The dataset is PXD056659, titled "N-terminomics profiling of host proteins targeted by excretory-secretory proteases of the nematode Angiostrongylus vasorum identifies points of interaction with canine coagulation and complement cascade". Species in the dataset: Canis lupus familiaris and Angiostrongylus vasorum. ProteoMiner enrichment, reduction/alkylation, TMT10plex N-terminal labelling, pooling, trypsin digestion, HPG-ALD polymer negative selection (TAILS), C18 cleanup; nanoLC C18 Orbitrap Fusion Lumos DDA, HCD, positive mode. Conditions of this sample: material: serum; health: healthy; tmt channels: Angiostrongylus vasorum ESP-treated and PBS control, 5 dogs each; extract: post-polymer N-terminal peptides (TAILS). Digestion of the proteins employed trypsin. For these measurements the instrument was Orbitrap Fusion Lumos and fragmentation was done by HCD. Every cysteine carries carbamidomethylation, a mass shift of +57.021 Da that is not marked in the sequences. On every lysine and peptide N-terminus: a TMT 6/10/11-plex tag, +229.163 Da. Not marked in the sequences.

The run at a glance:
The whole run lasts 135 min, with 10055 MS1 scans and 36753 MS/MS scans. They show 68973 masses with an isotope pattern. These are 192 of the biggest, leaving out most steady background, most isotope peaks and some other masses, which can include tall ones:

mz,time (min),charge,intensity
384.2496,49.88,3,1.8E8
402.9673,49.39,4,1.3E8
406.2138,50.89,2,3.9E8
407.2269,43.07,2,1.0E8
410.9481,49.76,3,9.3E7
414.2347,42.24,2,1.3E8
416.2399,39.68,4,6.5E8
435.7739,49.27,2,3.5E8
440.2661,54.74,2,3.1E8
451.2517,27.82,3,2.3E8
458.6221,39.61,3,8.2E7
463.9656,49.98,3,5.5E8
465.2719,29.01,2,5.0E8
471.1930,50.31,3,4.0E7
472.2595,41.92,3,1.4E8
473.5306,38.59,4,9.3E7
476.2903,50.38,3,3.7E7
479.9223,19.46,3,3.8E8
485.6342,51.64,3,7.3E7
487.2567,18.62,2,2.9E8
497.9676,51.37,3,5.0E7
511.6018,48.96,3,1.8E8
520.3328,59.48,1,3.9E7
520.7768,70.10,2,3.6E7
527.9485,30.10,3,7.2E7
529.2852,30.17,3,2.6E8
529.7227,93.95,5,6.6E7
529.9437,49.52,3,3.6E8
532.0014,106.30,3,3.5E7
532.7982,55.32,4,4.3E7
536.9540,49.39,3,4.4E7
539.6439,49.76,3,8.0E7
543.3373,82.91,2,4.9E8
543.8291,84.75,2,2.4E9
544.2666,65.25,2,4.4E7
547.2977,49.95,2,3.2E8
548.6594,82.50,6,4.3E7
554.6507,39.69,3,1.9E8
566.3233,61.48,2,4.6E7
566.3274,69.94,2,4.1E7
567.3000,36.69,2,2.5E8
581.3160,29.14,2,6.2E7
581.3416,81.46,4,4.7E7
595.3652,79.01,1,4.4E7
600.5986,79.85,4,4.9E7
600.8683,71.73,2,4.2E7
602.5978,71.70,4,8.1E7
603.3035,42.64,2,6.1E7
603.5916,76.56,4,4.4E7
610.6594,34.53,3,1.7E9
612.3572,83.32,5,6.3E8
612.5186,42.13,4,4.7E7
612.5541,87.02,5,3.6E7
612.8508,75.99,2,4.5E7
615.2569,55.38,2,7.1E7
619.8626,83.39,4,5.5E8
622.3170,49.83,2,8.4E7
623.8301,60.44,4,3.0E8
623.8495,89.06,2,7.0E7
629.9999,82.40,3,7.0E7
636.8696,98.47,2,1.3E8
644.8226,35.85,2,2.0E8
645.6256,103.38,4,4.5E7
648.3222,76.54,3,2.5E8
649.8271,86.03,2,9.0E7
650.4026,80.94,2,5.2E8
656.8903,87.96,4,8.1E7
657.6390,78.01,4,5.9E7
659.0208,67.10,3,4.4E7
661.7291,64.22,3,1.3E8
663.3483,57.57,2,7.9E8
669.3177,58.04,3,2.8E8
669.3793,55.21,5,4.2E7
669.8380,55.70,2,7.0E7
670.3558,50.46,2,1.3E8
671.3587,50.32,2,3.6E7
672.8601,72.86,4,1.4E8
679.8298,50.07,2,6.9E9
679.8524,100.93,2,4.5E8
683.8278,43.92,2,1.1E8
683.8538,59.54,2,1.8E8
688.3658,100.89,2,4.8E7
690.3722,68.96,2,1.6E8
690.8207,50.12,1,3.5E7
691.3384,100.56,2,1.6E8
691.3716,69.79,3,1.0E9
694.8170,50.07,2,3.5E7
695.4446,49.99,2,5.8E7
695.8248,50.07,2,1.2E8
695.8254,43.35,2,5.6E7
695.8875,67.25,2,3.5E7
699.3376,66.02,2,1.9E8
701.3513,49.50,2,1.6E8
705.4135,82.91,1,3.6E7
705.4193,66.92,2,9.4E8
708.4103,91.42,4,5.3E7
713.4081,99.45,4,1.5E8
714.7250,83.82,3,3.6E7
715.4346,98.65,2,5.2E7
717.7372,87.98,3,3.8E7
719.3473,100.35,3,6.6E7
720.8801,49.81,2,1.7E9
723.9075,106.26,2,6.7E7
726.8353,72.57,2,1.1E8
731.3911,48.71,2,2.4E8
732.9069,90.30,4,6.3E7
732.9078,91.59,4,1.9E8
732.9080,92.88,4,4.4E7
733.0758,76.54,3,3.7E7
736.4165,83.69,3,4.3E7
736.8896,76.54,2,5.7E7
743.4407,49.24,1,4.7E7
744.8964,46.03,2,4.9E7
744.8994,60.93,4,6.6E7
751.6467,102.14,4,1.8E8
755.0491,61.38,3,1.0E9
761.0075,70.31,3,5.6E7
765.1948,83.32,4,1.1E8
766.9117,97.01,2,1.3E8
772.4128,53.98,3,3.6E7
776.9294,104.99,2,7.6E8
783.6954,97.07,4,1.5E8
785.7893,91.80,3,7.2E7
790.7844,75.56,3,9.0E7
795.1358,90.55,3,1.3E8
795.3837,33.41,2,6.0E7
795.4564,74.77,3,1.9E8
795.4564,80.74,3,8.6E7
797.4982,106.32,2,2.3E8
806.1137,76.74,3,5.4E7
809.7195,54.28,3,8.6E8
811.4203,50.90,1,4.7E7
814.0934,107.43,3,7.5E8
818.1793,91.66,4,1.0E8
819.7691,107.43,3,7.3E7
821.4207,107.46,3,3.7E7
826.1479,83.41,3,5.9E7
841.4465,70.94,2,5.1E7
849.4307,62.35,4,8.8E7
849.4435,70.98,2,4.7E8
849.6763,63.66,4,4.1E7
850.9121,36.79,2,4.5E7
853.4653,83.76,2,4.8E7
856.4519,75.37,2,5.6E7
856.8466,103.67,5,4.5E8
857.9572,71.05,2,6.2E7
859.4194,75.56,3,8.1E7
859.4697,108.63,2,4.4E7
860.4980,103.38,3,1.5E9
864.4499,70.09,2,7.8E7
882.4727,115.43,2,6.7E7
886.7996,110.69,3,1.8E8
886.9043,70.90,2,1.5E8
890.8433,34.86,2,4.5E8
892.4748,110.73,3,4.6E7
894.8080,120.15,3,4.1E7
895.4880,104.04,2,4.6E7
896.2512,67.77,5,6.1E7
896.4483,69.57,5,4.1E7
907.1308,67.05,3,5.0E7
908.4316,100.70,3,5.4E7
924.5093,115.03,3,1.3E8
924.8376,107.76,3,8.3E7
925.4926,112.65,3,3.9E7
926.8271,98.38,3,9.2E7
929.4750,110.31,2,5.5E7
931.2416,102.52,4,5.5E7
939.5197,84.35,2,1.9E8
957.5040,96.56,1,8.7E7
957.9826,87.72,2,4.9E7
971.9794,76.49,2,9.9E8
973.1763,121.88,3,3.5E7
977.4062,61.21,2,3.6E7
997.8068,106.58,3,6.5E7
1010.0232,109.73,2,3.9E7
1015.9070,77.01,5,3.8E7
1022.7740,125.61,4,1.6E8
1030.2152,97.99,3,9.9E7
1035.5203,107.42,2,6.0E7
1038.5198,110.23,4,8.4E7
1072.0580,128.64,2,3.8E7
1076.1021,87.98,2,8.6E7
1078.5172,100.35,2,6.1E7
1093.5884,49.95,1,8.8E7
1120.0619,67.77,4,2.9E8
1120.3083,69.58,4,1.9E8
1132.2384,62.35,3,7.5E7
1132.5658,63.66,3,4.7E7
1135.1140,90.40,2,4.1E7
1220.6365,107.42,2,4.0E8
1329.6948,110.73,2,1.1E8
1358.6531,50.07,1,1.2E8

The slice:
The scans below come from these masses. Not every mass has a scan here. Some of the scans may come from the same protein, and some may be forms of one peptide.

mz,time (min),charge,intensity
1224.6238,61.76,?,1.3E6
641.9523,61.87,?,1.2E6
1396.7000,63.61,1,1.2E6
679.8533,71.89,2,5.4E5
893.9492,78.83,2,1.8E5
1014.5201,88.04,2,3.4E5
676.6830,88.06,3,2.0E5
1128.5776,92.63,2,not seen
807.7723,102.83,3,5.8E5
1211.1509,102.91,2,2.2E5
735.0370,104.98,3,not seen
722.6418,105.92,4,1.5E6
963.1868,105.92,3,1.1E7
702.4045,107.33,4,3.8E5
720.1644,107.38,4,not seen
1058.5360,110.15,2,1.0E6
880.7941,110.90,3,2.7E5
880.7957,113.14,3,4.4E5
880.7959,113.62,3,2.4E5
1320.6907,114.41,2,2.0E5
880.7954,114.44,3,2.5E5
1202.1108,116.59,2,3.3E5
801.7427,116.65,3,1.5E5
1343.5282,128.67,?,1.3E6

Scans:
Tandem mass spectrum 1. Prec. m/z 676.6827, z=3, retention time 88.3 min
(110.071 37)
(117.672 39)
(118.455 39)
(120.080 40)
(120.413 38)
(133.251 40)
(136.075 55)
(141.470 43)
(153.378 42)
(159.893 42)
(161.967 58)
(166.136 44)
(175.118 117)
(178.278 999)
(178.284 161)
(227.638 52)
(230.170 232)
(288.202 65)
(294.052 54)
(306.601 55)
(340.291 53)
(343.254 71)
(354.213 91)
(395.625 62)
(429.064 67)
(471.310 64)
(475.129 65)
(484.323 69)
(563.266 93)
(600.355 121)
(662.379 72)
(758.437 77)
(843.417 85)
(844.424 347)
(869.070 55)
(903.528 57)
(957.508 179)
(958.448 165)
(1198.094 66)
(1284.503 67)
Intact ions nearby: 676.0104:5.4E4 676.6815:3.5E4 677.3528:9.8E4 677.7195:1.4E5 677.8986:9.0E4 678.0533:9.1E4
Annotation:
y1+	175.118
y4+	484.323
y7+	843.417
y8+	958.448
b1+	343.254
b2+	471.310
b3+	600.355
b5+	844.424
b6+	957.508
y3-NH3+	354.213
int(DEDD)	475.129
cleaved tag	230.170
Top hit: LQEEDLIDEDDIPVR (prob. 99%)
From: C4a anaphylatoxin (LOC481722, A0A8P0PB17, Canis lupus)

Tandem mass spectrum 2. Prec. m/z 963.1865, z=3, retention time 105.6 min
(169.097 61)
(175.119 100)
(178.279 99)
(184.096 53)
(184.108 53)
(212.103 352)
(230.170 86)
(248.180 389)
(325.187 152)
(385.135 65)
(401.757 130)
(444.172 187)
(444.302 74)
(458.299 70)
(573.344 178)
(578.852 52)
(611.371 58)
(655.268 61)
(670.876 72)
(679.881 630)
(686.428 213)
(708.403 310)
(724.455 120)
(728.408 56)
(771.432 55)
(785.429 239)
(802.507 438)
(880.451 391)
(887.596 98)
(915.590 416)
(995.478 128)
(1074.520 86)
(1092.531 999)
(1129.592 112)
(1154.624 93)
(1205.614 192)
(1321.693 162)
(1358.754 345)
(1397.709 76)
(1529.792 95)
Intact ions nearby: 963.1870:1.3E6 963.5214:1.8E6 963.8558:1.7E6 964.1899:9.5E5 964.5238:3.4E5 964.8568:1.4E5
Annotation:
y1+	175.119
y6+	708.403
y8+	880.451
y9+	995.478
y10+	1092.531
y11+	1205.614
y14+	1529.792
y10-H2O+	1074.520
int(PNI)	325.187
int(PDGD)	385.135
int(PGSSD)	444.172
cleaved tag	230.170
Top hit: ARTLEIPGSSDPNIIPDGDFSSLVR at M+2 (prob. 90%)
From: C4a anaphylatoxin (LOC481722, A0A8P0PB17, Canis lupus)

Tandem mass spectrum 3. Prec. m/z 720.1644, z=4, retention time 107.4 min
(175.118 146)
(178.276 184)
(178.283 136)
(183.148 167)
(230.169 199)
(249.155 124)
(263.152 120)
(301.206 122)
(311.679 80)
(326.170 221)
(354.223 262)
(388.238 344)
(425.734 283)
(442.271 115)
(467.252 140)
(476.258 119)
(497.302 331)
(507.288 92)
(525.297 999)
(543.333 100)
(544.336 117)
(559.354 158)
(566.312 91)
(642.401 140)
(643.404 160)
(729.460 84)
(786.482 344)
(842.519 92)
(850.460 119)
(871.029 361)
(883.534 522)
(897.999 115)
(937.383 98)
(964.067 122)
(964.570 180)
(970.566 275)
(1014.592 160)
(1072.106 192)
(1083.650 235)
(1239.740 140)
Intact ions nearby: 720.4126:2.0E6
Annotation:
y1+	175.118
y5+	559.354
y7+	729.460
y8+	786.482
y9+	883.534
y9++	442.271
y10+	970.566
y11+	1083.650
y13+	1239.740
y15++	842.519
y16++	871.029
y17++	964.067
y18++	1014.592
y19++	1072.106
b1+	301.206
b2+	388.238
b3+	525.297
b3++	263.152
b4++	311.679
b6+	850.460
b6++	425.734
b7++	476.258
b13++	897.999
b3-H2O+	507.288
b7-H2O++	467.252
a3+	497.302
int(PLD)	326.170
cleaved tag	230.169
y17++ isotope	964.570
Top hit: ASHPLDTWGSKGVLSPGGLASLLR (prob. 99%)
From: C4a anaphylatoxin (LOC481722, A0A8P0PB17, Canis lupus)

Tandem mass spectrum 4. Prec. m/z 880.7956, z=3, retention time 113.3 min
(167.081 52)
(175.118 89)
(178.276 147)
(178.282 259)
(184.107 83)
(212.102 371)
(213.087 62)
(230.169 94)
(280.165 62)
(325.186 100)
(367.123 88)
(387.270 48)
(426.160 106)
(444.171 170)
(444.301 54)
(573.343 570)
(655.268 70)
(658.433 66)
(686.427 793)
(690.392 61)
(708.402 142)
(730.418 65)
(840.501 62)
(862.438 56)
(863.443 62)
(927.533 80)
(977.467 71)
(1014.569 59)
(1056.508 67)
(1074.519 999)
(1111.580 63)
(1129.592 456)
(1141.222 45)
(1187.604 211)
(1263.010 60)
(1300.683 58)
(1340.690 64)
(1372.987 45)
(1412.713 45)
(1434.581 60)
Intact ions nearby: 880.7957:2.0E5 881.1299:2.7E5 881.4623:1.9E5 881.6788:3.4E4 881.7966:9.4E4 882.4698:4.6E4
Annotation:
y1+	175.118
y3+	387.270
y6+	708.402
y8+	862.438
y9+	977.467
y10+	1074.519
y11+	1187.604
y12+	1300.683
b2+	444.301
b3+	573.343
b4+	686.427
b6+	840.501
b7+	927.533
b8+	1014.569
b9+	1129.592
b11+	1340.690
y6-H2O+	690.392
y10-H2O+	1056.508
b9-H2O+	1111.580
a4+	658.433
int(PN-CO)	184.107
int(PN)	212.102
int(DP)	213.087
int(PNI)	325.186
int(PDGD(-h2o))	367.123
int(PGSSD)	444.171
cleaved tag	230.169
Top hit: TLEIPGSSDPNIIPDGD(-h2o)FSSLVR (prob. 65%) / TLEIPGSSDPNIIPDGDFSS(-h2o)LVR (prob. 5%) / TLEIPGSSDPNIIPDGDFS(-h2o)SLVR (prob. 5%) / TLEIPGSSDPNIIPD(-h2o)GDFSSLVR (prob. 5%)
Same sequence; the site is what is uncertain.
From: C4a anaphylatoxin (LOC481722, A0A8P0PB17, Canis lupus)

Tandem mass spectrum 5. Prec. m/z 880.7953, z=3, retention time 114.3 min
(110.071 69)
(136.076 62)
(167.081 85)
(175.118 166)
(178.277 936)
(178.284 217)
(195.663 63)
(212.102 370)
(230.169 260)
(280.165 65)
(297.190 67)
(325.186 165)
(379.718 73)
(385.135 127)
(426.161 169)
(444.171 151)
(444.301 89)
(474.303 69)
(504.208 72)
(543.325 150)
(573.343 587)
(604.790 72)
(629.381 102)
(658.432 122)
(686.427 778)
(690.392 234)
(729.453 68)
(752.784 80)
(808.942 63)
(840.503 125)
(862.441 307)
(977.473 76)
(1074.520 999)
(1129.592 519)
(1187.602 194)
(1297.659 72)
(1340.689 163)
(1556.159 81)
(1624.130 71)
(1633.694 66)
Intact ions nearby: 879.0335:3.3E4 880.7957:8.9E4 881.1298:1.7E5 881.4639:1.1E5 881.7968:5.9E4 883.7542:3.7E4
Annotation:
y1+	175.118
y4+	474.303
y5+	543.325
y6+	690.392
y8+	862.441
y9+	977.473
y10+	1074.520
y11+	1187.602
b2+	444.301
b3+	573.343
b4+	686.427
b6+	840.503
b9+	1129.592
b11+	1340.689
a4+	658.432
int(PN)	212.102
int(PNI)	325.186
int(PDGD)	385.135
int(PGSSD)	444.171
cleaved tag	230.169
Top hit: TLEIPGSSDPNIIPDGDFS(-h2o)SLVR (prob. 85%) / TLEIPGSSDPNIIPDGDFSS(-h2o)LVR (prob. 5%)
Same sequence; the site is what is uncertain.
From: C4a anaphylatoxin (LOC481722, A0A8P0PB17, Canis lupus)

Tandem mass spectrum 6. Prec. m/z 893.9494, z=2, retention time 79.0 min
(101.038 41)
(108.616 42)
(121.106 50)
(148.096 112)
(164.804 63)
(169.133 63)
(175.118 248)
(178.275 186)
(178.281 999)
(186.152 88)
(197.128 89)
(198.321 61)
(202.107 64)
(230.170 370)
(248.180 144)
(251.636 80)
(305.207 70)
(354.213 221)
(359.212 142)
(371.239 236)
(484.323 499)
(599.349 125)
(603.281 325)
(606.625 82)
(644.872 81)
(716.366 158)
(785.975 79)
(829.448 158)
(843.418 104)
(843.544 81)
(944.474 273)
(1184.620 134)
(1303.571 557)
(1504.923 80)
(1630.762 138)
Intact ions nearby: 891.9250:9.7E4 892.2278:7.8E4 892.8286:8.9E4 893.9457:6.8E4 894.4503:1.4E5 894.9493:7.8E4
Relative to scan 1, this peptide measures about 241.14 Da lighter. Shared peaks include that scan's y1+, y4+ and y7+. Moved by the same mass: that scan's b3+ to 359.212 (b1+ here), b5+ to 603.281 (b3+ here), b6+ to 716.366 (b4+ here).
Annotation:
y1+	175.118
y3+	371.239
y4+	484.323
y5+	599.349
y7+	843.418
y10+	1184.620
b1+	359.212
b3+	603.281
b4+	716.366
b5+	829.448
b6+	944.474
b9+	1303.571
y3-NH3+	354.213
int(PV-CO)	169.133
int(PV)	197.128
cleaved tag	230.170
Top hit: EEDLIDEDDIPVR (prob. 99%)
From: C4a anaphylatoxin (LOC481722, A0A8P0PB17, Canis lupus)

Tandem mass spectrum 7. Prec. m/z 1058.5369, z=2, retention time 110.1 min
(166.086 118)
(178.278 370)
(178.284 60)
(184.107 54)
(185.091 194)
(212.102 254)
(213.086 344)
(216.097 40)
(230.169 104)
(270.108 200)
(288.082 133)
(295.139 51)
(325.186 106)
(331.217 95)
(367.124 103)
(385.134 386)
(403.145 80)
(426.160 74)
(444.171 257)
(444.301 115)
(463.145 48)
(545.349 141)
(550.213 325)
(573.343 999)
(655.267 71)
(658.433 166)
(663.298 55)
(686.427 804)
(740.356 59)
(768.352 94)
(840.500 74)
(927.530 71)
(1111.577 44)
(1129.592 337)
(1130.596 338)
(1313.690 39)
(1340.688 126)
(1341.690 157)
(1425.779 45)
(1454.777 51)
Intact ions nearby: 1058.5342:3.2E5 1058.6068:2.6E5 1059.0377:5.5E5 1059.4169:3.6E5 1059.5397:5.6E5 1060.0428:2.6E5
Against scan 5, this peptide measures about 524.30 Da lighter. The peaks in common include that scan's b2+, b3+, b4+, b6+, b9+ and b11+. Moved by the same mass: scan 5's y6+ to 166.086 (y1+ here), y10+ to 550.213 (y5+ here), y11+ to 663.298 (y6+ here).
Annotation:
y1+	166.086
y5+	550.213
y6+	663.298
b1+	331.217
b2+	444.301
b3+	573.343
b4+	686.427
b6+	840.500
b7+	927.530
b9+	1129.592
b11+	1340.688
b9-H2O+	1111.577
a3+	545.349
a4+	658.433
int(PN-CO)	184.107
int(DP-CO)	185.091
int(PN)	212.102
int(DP)	213.086
int(PDG)	270.108
int(DGD)	288.082
int(PNI)	325.186
int(PDGD)	385.134
int(PGSSD)	444.171
cleaved tag	230.169
b9+ isotope	1130.596
b11+ isotope	1341.690
Top hit: TLEIPGSSDPNIIPDGDF (prob. 99%)
From: C4a anaphylatoxin (LOC481722, A0A8P0PB17, Canis lupus)

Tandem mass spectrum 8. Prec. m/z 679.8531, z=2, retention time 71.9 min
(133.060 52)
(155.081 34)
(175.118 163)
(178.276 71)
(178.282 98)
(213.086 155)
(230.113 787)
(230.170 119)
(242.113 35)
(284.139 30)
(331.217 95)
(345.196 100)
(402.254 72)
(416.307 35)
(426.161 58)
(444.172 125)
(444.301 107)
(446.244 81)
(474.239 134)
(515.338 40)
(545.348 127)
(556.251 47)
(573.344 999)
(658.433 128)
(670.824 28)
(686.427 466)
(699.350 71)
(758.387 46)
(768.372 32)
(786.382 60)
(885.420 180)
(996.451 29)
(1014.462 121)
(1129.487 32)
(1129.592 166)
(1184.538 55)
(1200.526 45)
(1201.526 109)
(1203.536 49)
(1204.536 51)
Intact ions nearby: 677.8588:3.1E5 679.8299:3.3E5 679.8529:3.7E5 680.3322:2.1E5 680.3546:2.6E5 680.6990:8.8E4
Relative to scan 7, this peptide measures about 757.37 Da lighter. Recurring here: scan 7's b1+, b2+, b3+, b4+ and b9+.
Annotation:
y1+	133.060
y2+	230.113
b1+	331.217
b2+	444.301
b3+	573.344
b4+	686.427
b9+	1129.592
y2-NH3+	213.086
a2+	416.307
a3+	545.348
a4+	658.433
int(PG)	155.081
int(PGS)	242.113
int(PGSSD)	444.172
cleaved tag	230.170
Top hit: TLEIPGSSDPN (prob. 99%)
From: C4a anaphylatoxin (LOC481722, A0A8P0PB17, Canis lupus)

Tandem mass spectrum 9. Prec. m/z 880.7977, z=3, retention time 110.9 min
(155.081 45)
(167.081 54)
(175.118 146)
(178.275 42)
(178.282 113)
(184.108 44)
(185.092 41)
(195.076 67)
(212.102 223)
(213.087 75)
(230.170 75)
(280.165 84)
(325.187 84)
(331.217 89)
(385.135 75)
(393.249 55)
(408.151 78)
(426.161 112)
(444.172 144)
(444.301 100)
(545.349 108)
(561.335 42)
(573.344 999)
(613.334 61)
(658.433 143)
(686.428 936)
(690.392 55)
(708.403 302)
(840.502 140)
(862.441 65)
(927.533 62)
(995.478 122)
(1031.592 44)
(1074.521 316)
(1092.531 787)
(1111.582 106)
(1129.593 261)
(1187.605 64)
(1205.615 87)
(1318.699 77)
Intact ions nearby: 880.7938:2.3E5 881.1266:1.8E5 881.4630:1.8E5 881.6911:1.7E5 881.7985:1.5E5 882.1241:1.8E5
Annotation: none made
Top hit: none found

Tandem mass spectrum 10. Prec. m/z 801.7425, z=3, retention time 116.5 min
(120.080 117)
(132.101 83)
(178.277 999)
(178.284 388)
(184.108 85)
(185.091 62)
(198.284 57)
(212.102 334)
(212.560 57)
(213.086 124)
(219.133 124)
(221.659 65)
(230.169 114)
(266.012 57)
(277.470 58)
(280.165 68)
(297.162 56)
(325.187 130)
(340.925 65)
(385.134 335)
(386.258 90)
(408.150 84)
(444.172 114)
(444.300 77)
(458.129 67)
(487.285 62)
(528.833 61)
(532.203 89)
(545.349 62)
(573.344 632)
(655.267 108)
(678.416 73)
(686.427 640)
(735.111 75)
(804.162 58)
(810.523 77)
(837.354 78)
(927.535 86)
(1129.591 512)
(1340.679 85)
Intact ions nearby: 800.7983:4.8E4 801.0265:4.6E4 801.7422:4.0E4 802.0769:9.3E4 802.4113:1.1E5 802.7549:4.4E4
Against scan 7, the neutral mass is about 287.15 Da heavier. Recurring here: scan 7's b2+, b3+, b4+, b7+, b9+ and b11+. Moved by the same mass: that scan's y5+ to 837.354 (y8+ here).
Annotation:
y1+	132.101
y2+	219.133
y8+	837.354
b2+	444.300
b3+	573.344
b4+	686.427
b7+	927.535
b9+	1129.591
b11+	1340.679
a3+	545.349
int(PNI)	325.187
int(PDGD)	385.134
int(PGSSD)	444.172
int(PDGDF)	532.203
Imm-F	120.080
cleaved tag	230.169
Top hit: TLEIPGSSDPNIIPDGDFSSL (prob. 90%)
From: C4a anaphylatoxin (LOC481722, A0A8P0PB17, Canis lupus)

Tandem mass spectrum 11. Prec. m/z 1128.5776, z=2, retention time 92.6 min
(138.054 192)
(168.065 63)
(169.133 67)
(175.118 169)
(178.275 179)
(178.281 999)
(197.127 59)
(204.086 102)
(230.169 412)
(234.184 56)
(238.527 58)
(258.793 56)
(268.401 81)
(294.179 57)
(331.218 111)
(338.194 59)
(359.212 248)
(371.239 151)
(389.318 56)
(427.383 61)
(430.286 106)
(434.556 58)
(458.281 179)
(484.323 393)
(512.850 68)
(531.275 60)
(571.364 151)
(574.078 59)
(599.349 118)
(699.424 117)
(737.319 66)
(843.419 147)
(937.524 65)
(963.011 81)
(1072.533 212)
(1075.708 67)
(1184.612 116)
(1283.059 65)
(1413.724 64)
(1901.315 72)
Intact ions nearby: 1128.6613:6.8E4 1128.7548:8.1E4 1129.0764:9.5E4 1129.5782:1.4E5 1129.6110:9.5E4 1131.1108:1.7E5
Relative to scan 1, the neutral mass is about 228.11 Da heavier. Shared peaks include scan 1's y1+, y4+ and y7+. Moved by the same mass: that scan's b1+ to 571.364 (b3+ here), b2+ to 699.424 (b4+ here), b5+ to 1072.533 (b7+ here).
Annotation:
y1+	175.118
y3+	371.239
y4+	484.323
y5+	599.349
y7+	843.419
y10+	1184.612
b1+	359.212
b2+	458.281
b3+	571.364
b4+	699.424
b7+	1072.533
b10+	1413.724
a1+	331.218
a2+	430.286
int(PV-CO)	169.133
int(PV)	197.127
cleaved tag	230.169
Top hit: EVLQEEDLIDEDDIPVR (prob. 99%)
From: C4a anaphylatoxin (LOC481722, A0A8P0PB17, Canis lupus)

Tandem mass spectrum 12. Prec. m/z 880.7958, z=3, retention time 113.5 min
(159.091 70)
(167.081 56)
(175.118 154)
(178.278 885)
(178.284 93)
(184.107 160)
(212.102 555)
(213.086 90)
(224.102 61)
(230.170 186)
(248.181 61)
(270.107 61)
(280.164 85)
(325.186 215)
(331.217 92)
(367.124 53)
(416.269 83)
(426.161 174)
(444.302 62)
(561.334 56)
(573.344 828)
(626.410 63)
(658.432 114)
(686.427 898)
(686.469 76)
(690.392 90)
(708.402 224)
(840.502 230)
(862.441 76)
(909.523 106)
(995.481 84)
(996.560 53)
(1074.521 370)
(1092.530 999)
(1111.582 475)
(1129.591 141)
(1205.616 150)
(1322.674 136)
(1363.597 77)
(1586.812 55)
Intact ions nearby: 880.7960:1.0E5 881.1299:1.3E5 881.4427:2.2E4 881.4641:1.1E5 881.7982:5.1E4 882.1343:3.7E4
Annotation:
y1+	175.118
y5+	561.334
y6+	708.402
y9+	995.481
y10+	1092.530
y11+	1205.616
b1+	331.217
b2+	444.302
b3+	573.344
b4+	686.427
b6+	840.502
b7+	909.523
b8+	996.560
b9+	1111.582
b11+	1322.674
y6-H2O+	690.392
y8-H2O+	862.441
y10-H2O+	1074.521
a4+	658.432
int(PN-CO)	184.107
int(PN)	212.102
int(DP)	213.086
int(PGS(-h2o))	224.102
int(PDG)	270.107
int(PNI)	325.186
int(PGS(-h2o)SD)	426.161
cleaved tag	230.170
Top hit: TLEIPGS(-h2o)SDPNIIPDGDFSSLVR (prob. 50%) / TLEIPGSS(-h2o)DPNIIPDGDFSSLVR (prob. 25%) / TLEIPGSSD(-h2o)PNIIPDGDFSSLVR (prob. 10%)
Same sequence; the site is what is uncertain.
From: C4a anaphylatoxin (LOC481722, A0A8P0PB17, Canis lupus)

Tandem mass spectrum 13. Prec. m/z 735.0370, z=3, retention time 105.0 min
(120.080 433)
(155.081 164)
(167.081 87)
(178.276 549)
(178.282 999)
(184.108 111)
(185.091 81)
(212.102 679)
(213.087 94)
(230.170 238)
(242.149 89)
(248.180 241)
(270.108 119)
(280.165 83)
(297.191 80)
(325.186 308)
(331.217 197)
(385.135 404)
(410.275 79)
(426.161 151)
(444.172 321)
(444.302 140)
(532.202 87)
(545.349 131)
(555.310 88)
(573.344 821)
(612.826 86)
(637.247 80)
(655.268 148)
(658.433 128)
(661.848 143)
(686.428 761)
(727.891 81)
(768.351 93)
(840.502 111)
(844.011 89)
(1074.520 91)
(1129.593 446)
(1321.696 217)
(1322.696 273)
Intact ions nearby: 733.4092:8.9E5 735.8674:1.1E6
Relative to scan 7, this peptide measures about 87.03 Da heavier. The peaks in common include that scan's b1+, b2+, b3+, b4+, b6+ and b9+. Moved by the same mass: that scan's y5+ to 637.247 (y6+ here).
Annotation:
y6+	637.247
b1+	331.217
b2+	444.302
b3+	573.344
b4+	686.428
b6+	840.502
b9+	1129.593
a3+	545.349
a4+	658.433
int(PDG)	270.108
int(PNI)	325.186
int(PDGD)	385.135
int(PGSSD)	444.172
int(PDGDF)	532.202
Imm-F	120.080
cleaved tag	230.170
Top hit: TLEIPGSSDPNIIPDGDFS (prob. 90%)
From: C4a anaphylatoxin (LOC481722, A0A8P0PB17, Canis lupus)

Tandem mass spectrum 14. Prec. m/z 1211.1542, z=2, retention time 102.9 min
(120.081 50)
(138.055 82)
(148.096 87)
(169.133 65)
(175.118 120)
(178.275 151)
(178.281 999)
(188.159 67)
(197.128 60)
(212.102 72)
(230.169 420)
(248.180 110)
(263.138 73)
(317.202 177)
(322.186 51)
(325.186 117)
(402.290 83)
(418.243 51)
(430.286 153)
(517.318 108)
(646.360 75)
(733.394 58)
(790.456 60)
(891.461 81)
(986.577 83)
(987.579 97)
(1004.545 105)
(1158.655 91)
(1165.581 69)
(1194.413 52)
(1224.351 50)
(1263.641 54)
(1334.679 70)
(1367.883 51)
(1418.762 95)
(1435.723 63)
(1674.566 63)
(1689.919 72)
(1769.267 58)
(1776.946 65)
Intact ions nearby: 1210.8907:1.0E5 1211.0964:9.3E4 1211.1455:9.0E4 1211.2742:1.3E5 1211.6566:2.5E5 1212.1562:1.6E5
Annotation:
y1+	175.118
y2+	322.186
y6+	790.456
y8+	986.577
y10+	1158.655
b1+	317.202
b2+	430.286
b3+	517.318
b4+	646.360
b5+	733.394
b7+	891.461
b8+	1004.545
b10+	1263.641
b11+	1334.679
b12+	1435.723
a2+	402.290
int(PVQ)	325.186
Imm-F	120.081
cleaved tag	230.169
y8+ isotope	987.579
Top hit: SLSESTGLCVATPVQIQVFR (prob. 99%)
From: C4a anaphylatoxin (LOC481722, A0A8P0PB17, Canis lupus)

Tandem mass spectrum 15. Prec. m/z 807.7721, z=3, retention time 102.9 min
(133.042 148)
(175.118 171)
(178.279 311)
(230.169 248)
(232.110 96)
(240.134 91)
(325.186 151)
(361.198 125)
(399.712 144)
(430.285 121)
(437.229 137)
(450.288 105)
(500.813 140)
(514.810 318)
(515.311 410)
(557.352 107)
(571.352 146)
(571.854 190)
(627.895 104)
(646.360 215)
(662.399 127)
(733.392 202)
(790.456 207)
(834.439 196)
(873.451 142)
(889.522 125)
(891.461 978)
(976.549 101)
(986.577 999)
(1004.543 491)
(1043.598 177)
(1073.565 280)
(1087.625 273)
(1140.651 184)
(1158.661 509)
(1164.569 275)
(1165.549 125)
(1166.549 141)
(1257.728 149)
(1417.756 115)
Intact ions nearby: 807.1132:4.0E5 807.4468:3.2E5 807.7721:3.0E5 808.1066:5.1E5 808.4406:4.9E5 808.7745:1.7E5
The same neutral mass as scan 14, in a different charge state and at about the same time. Shared peaks include that scan's b4+, b5+, b7+, b8+, y1+, y6+, y8+ and y10+.
Annotation:
y1+	175.118
y5+	662.399
y6+	790.456
y7+	889.522
y8+	986.577
y9+	1087.625
y10+	1158.661
y11+	1257.728
y12+	1417.756
b2+	430.285
b4+	646.360
b5+	733.392
b6+	834.439
b7+	891.461
b8+	1004.543
b9+	1164.569
y10-H2O+	1140.651
b7-H2O+	873.451
a8+	976.549
int(PVQ)	325.186
Imm-C(cam)	133.042
cleaved tag	230.169
Top hit: SLSESTGLCVATPVQIQVFR (prob. 99%)
From: C4a anaphylatoxin (LOC481722, A0A8P0PB17, Canis lupus)

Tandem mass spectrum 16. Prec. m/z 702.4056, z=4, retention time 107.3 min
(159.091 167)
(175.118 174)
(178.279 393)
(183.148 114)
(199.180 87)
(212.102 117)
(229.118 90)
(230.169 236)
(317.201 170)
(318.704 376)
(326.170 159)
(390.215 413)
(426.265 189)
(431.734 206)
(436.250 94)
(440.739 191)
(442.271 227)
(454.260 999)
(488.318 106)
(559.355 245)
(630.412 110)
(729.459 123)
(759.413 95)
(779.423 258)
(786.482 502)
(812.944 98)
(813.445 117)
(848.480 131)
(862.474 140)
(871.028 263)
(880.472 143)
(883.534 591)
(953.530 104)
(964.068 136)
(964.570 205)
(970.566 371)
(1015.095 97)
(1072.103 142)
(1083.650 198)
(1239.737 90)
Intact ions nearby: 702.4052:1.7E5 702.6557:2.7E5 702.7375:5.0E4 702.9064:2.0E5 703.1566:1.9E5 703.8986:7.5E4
Compared with scan 3, this peptide measures about 71.04 Da lighter. The peaks in common include scan 3's y9+, y9++, y10+, y11+, y13+, y16++, y17++ and y19++. Shifted by that mass, divided by the ion's charge: scan 3's b2+ to 317.201 (b1+ here), b3+ to 454.260 (b2+ here), b6+ to 779.423 (b5+ here), b6++ to 390.215 (b5++ here), b7++ to 440.739 (b6++ here).
Annotation:
y1+	175.118
y4+	488.318
y5+	559.355
y7+	729.459
y8+	786.482
y9+	883.534
y9++	442.271
y10+	970.566
y11+	1083.650
y13+	1239.737
y16++	871.028
y17++	964.068
y19++	1072.103
b1+	317.201
b2+	454.260
b5+	779.423
b5++	390.215
b6+	880.472
b6++	440.739
b11++	812.944
b12++	862.474
b2-H2O+	436.250
b6-H2O++	431.734
a2+	426.265
int(PGG)	212.102
int(LD)	229.118
int(PLD)	326.170
Imm-W	159.091
cleaved tag	230.169
b11++ isotope	813.445
y17++ isotope	964.570
Top hit: SHPLDTWGSKGVLSPGGLASLLR (prob. 99%)
From: C4a anaphylatoxin (LOC481722, A0A8P0PB17, Canis lupus)

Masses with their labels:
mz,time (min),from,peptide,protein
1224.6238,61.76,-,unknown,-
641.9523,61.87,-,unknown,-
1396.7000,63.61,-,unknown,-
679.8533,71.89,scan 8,TLEIPGSSDPN,C4a anaphylatoxin (A0A8P0PB17)
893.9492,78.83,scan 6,EEDLIDEDDIPVR,C4a anaphylatoxin (A0A8P0PB17)
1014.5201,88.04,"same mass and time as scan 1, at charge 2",LQEEDLIDEDDIPVR,C4a anaphylatoxin (A0A8P0PB17)
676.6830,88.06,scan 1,LQEEDLIDEDDIPVR,C4a anaphylatoxin (A0A8P0PB17)
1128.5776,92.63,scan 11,EVLQEEDLIDEDDIPVR,C4a anaphylatoxin (A0A8P0PB17)
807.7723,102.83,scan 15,SLSESTGLCVATPVQIQVFR,C4a anaphylatoxin (A0A8P0PB17)
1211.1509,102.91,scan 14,SLSESTGLCVATPVQIQVFR,C4a anaphylatoxin (A0A8P0PB17)
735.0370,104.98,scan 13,TLEIPGSSDPNIIPDGDFS,C4a anaphylatoxin (A0A8P0PB17)
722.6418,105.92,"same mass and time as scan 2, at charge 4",ARTLEIPGSSDPNIIPDGDFSSLVR at M+2,C4a anaphylatoxin (A0A8P0PB17)
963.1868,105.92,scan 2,ARTLEIPGSSDPNIIPDGDFSSLVR at M+2,C4a anaphylatoxin (A0A8P0PB17)
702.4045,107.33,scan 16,SHPLDTWGSKGVLSPGGLASLLR,C4a anaphylatoxin (A0A8P0PB17)
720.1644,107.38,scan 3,ASHPLDTWGSKGVLSPGGLASLLR,C4a anaphylatoxin (A0A8P0PB17)
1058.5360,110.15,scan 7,TLEIPGSSDPNIIPDGDF,C4a anaphylatoxin (A0A8P0PB17)
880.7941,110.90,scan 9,unknown,-
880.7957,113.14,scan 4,TLEIPGSSDPNIIPDGD(-h2o)FSSLVR (site uncertain),C4a anaphylatoxin (A0A8P0PB17)
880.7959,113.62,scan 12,TLEIPGS(-h2o)SDPNIIPDGDFSSLVR (site uncertain),C4a anaphylatoxin (A0A8P0PB17)
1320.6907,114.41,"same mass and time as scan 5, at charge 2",TLEIPGSSDPNIIPDGDFS(-h2o)SLVR (site uncertain),C4a anaphylatoxin (A0A8P0PB17)
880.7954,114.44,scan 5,TLEIPGSSDPNIIPDGDFS(-h2o)SLVR (site uncertain),C4a anaphylatoxin (A0A8P0PB17)
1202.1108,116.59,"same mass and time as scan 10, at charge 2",TLEIPGSSDPNIIPDGDFSSL,C4a anaphylatoxin (A0A8P0PB17)
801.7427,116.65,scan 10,TLEIPGSSDPNIIPDGDFSSL,C4a anaphylatoxin (A0A8P0PB17)
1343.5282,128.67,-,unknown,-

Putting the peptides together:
- Scans 1, 2, 3, 4, 5, 6, 7, 8, 10, 11, 12, 13, 14, 15 and 16: 12 peptides of C4a anaphylatoxin (LOC481722, A0A8P0PB17, Canis lupus). These scans cover residues 913-929, 966-985, 1109-1133 and 1136-1159 of its 1898 residues.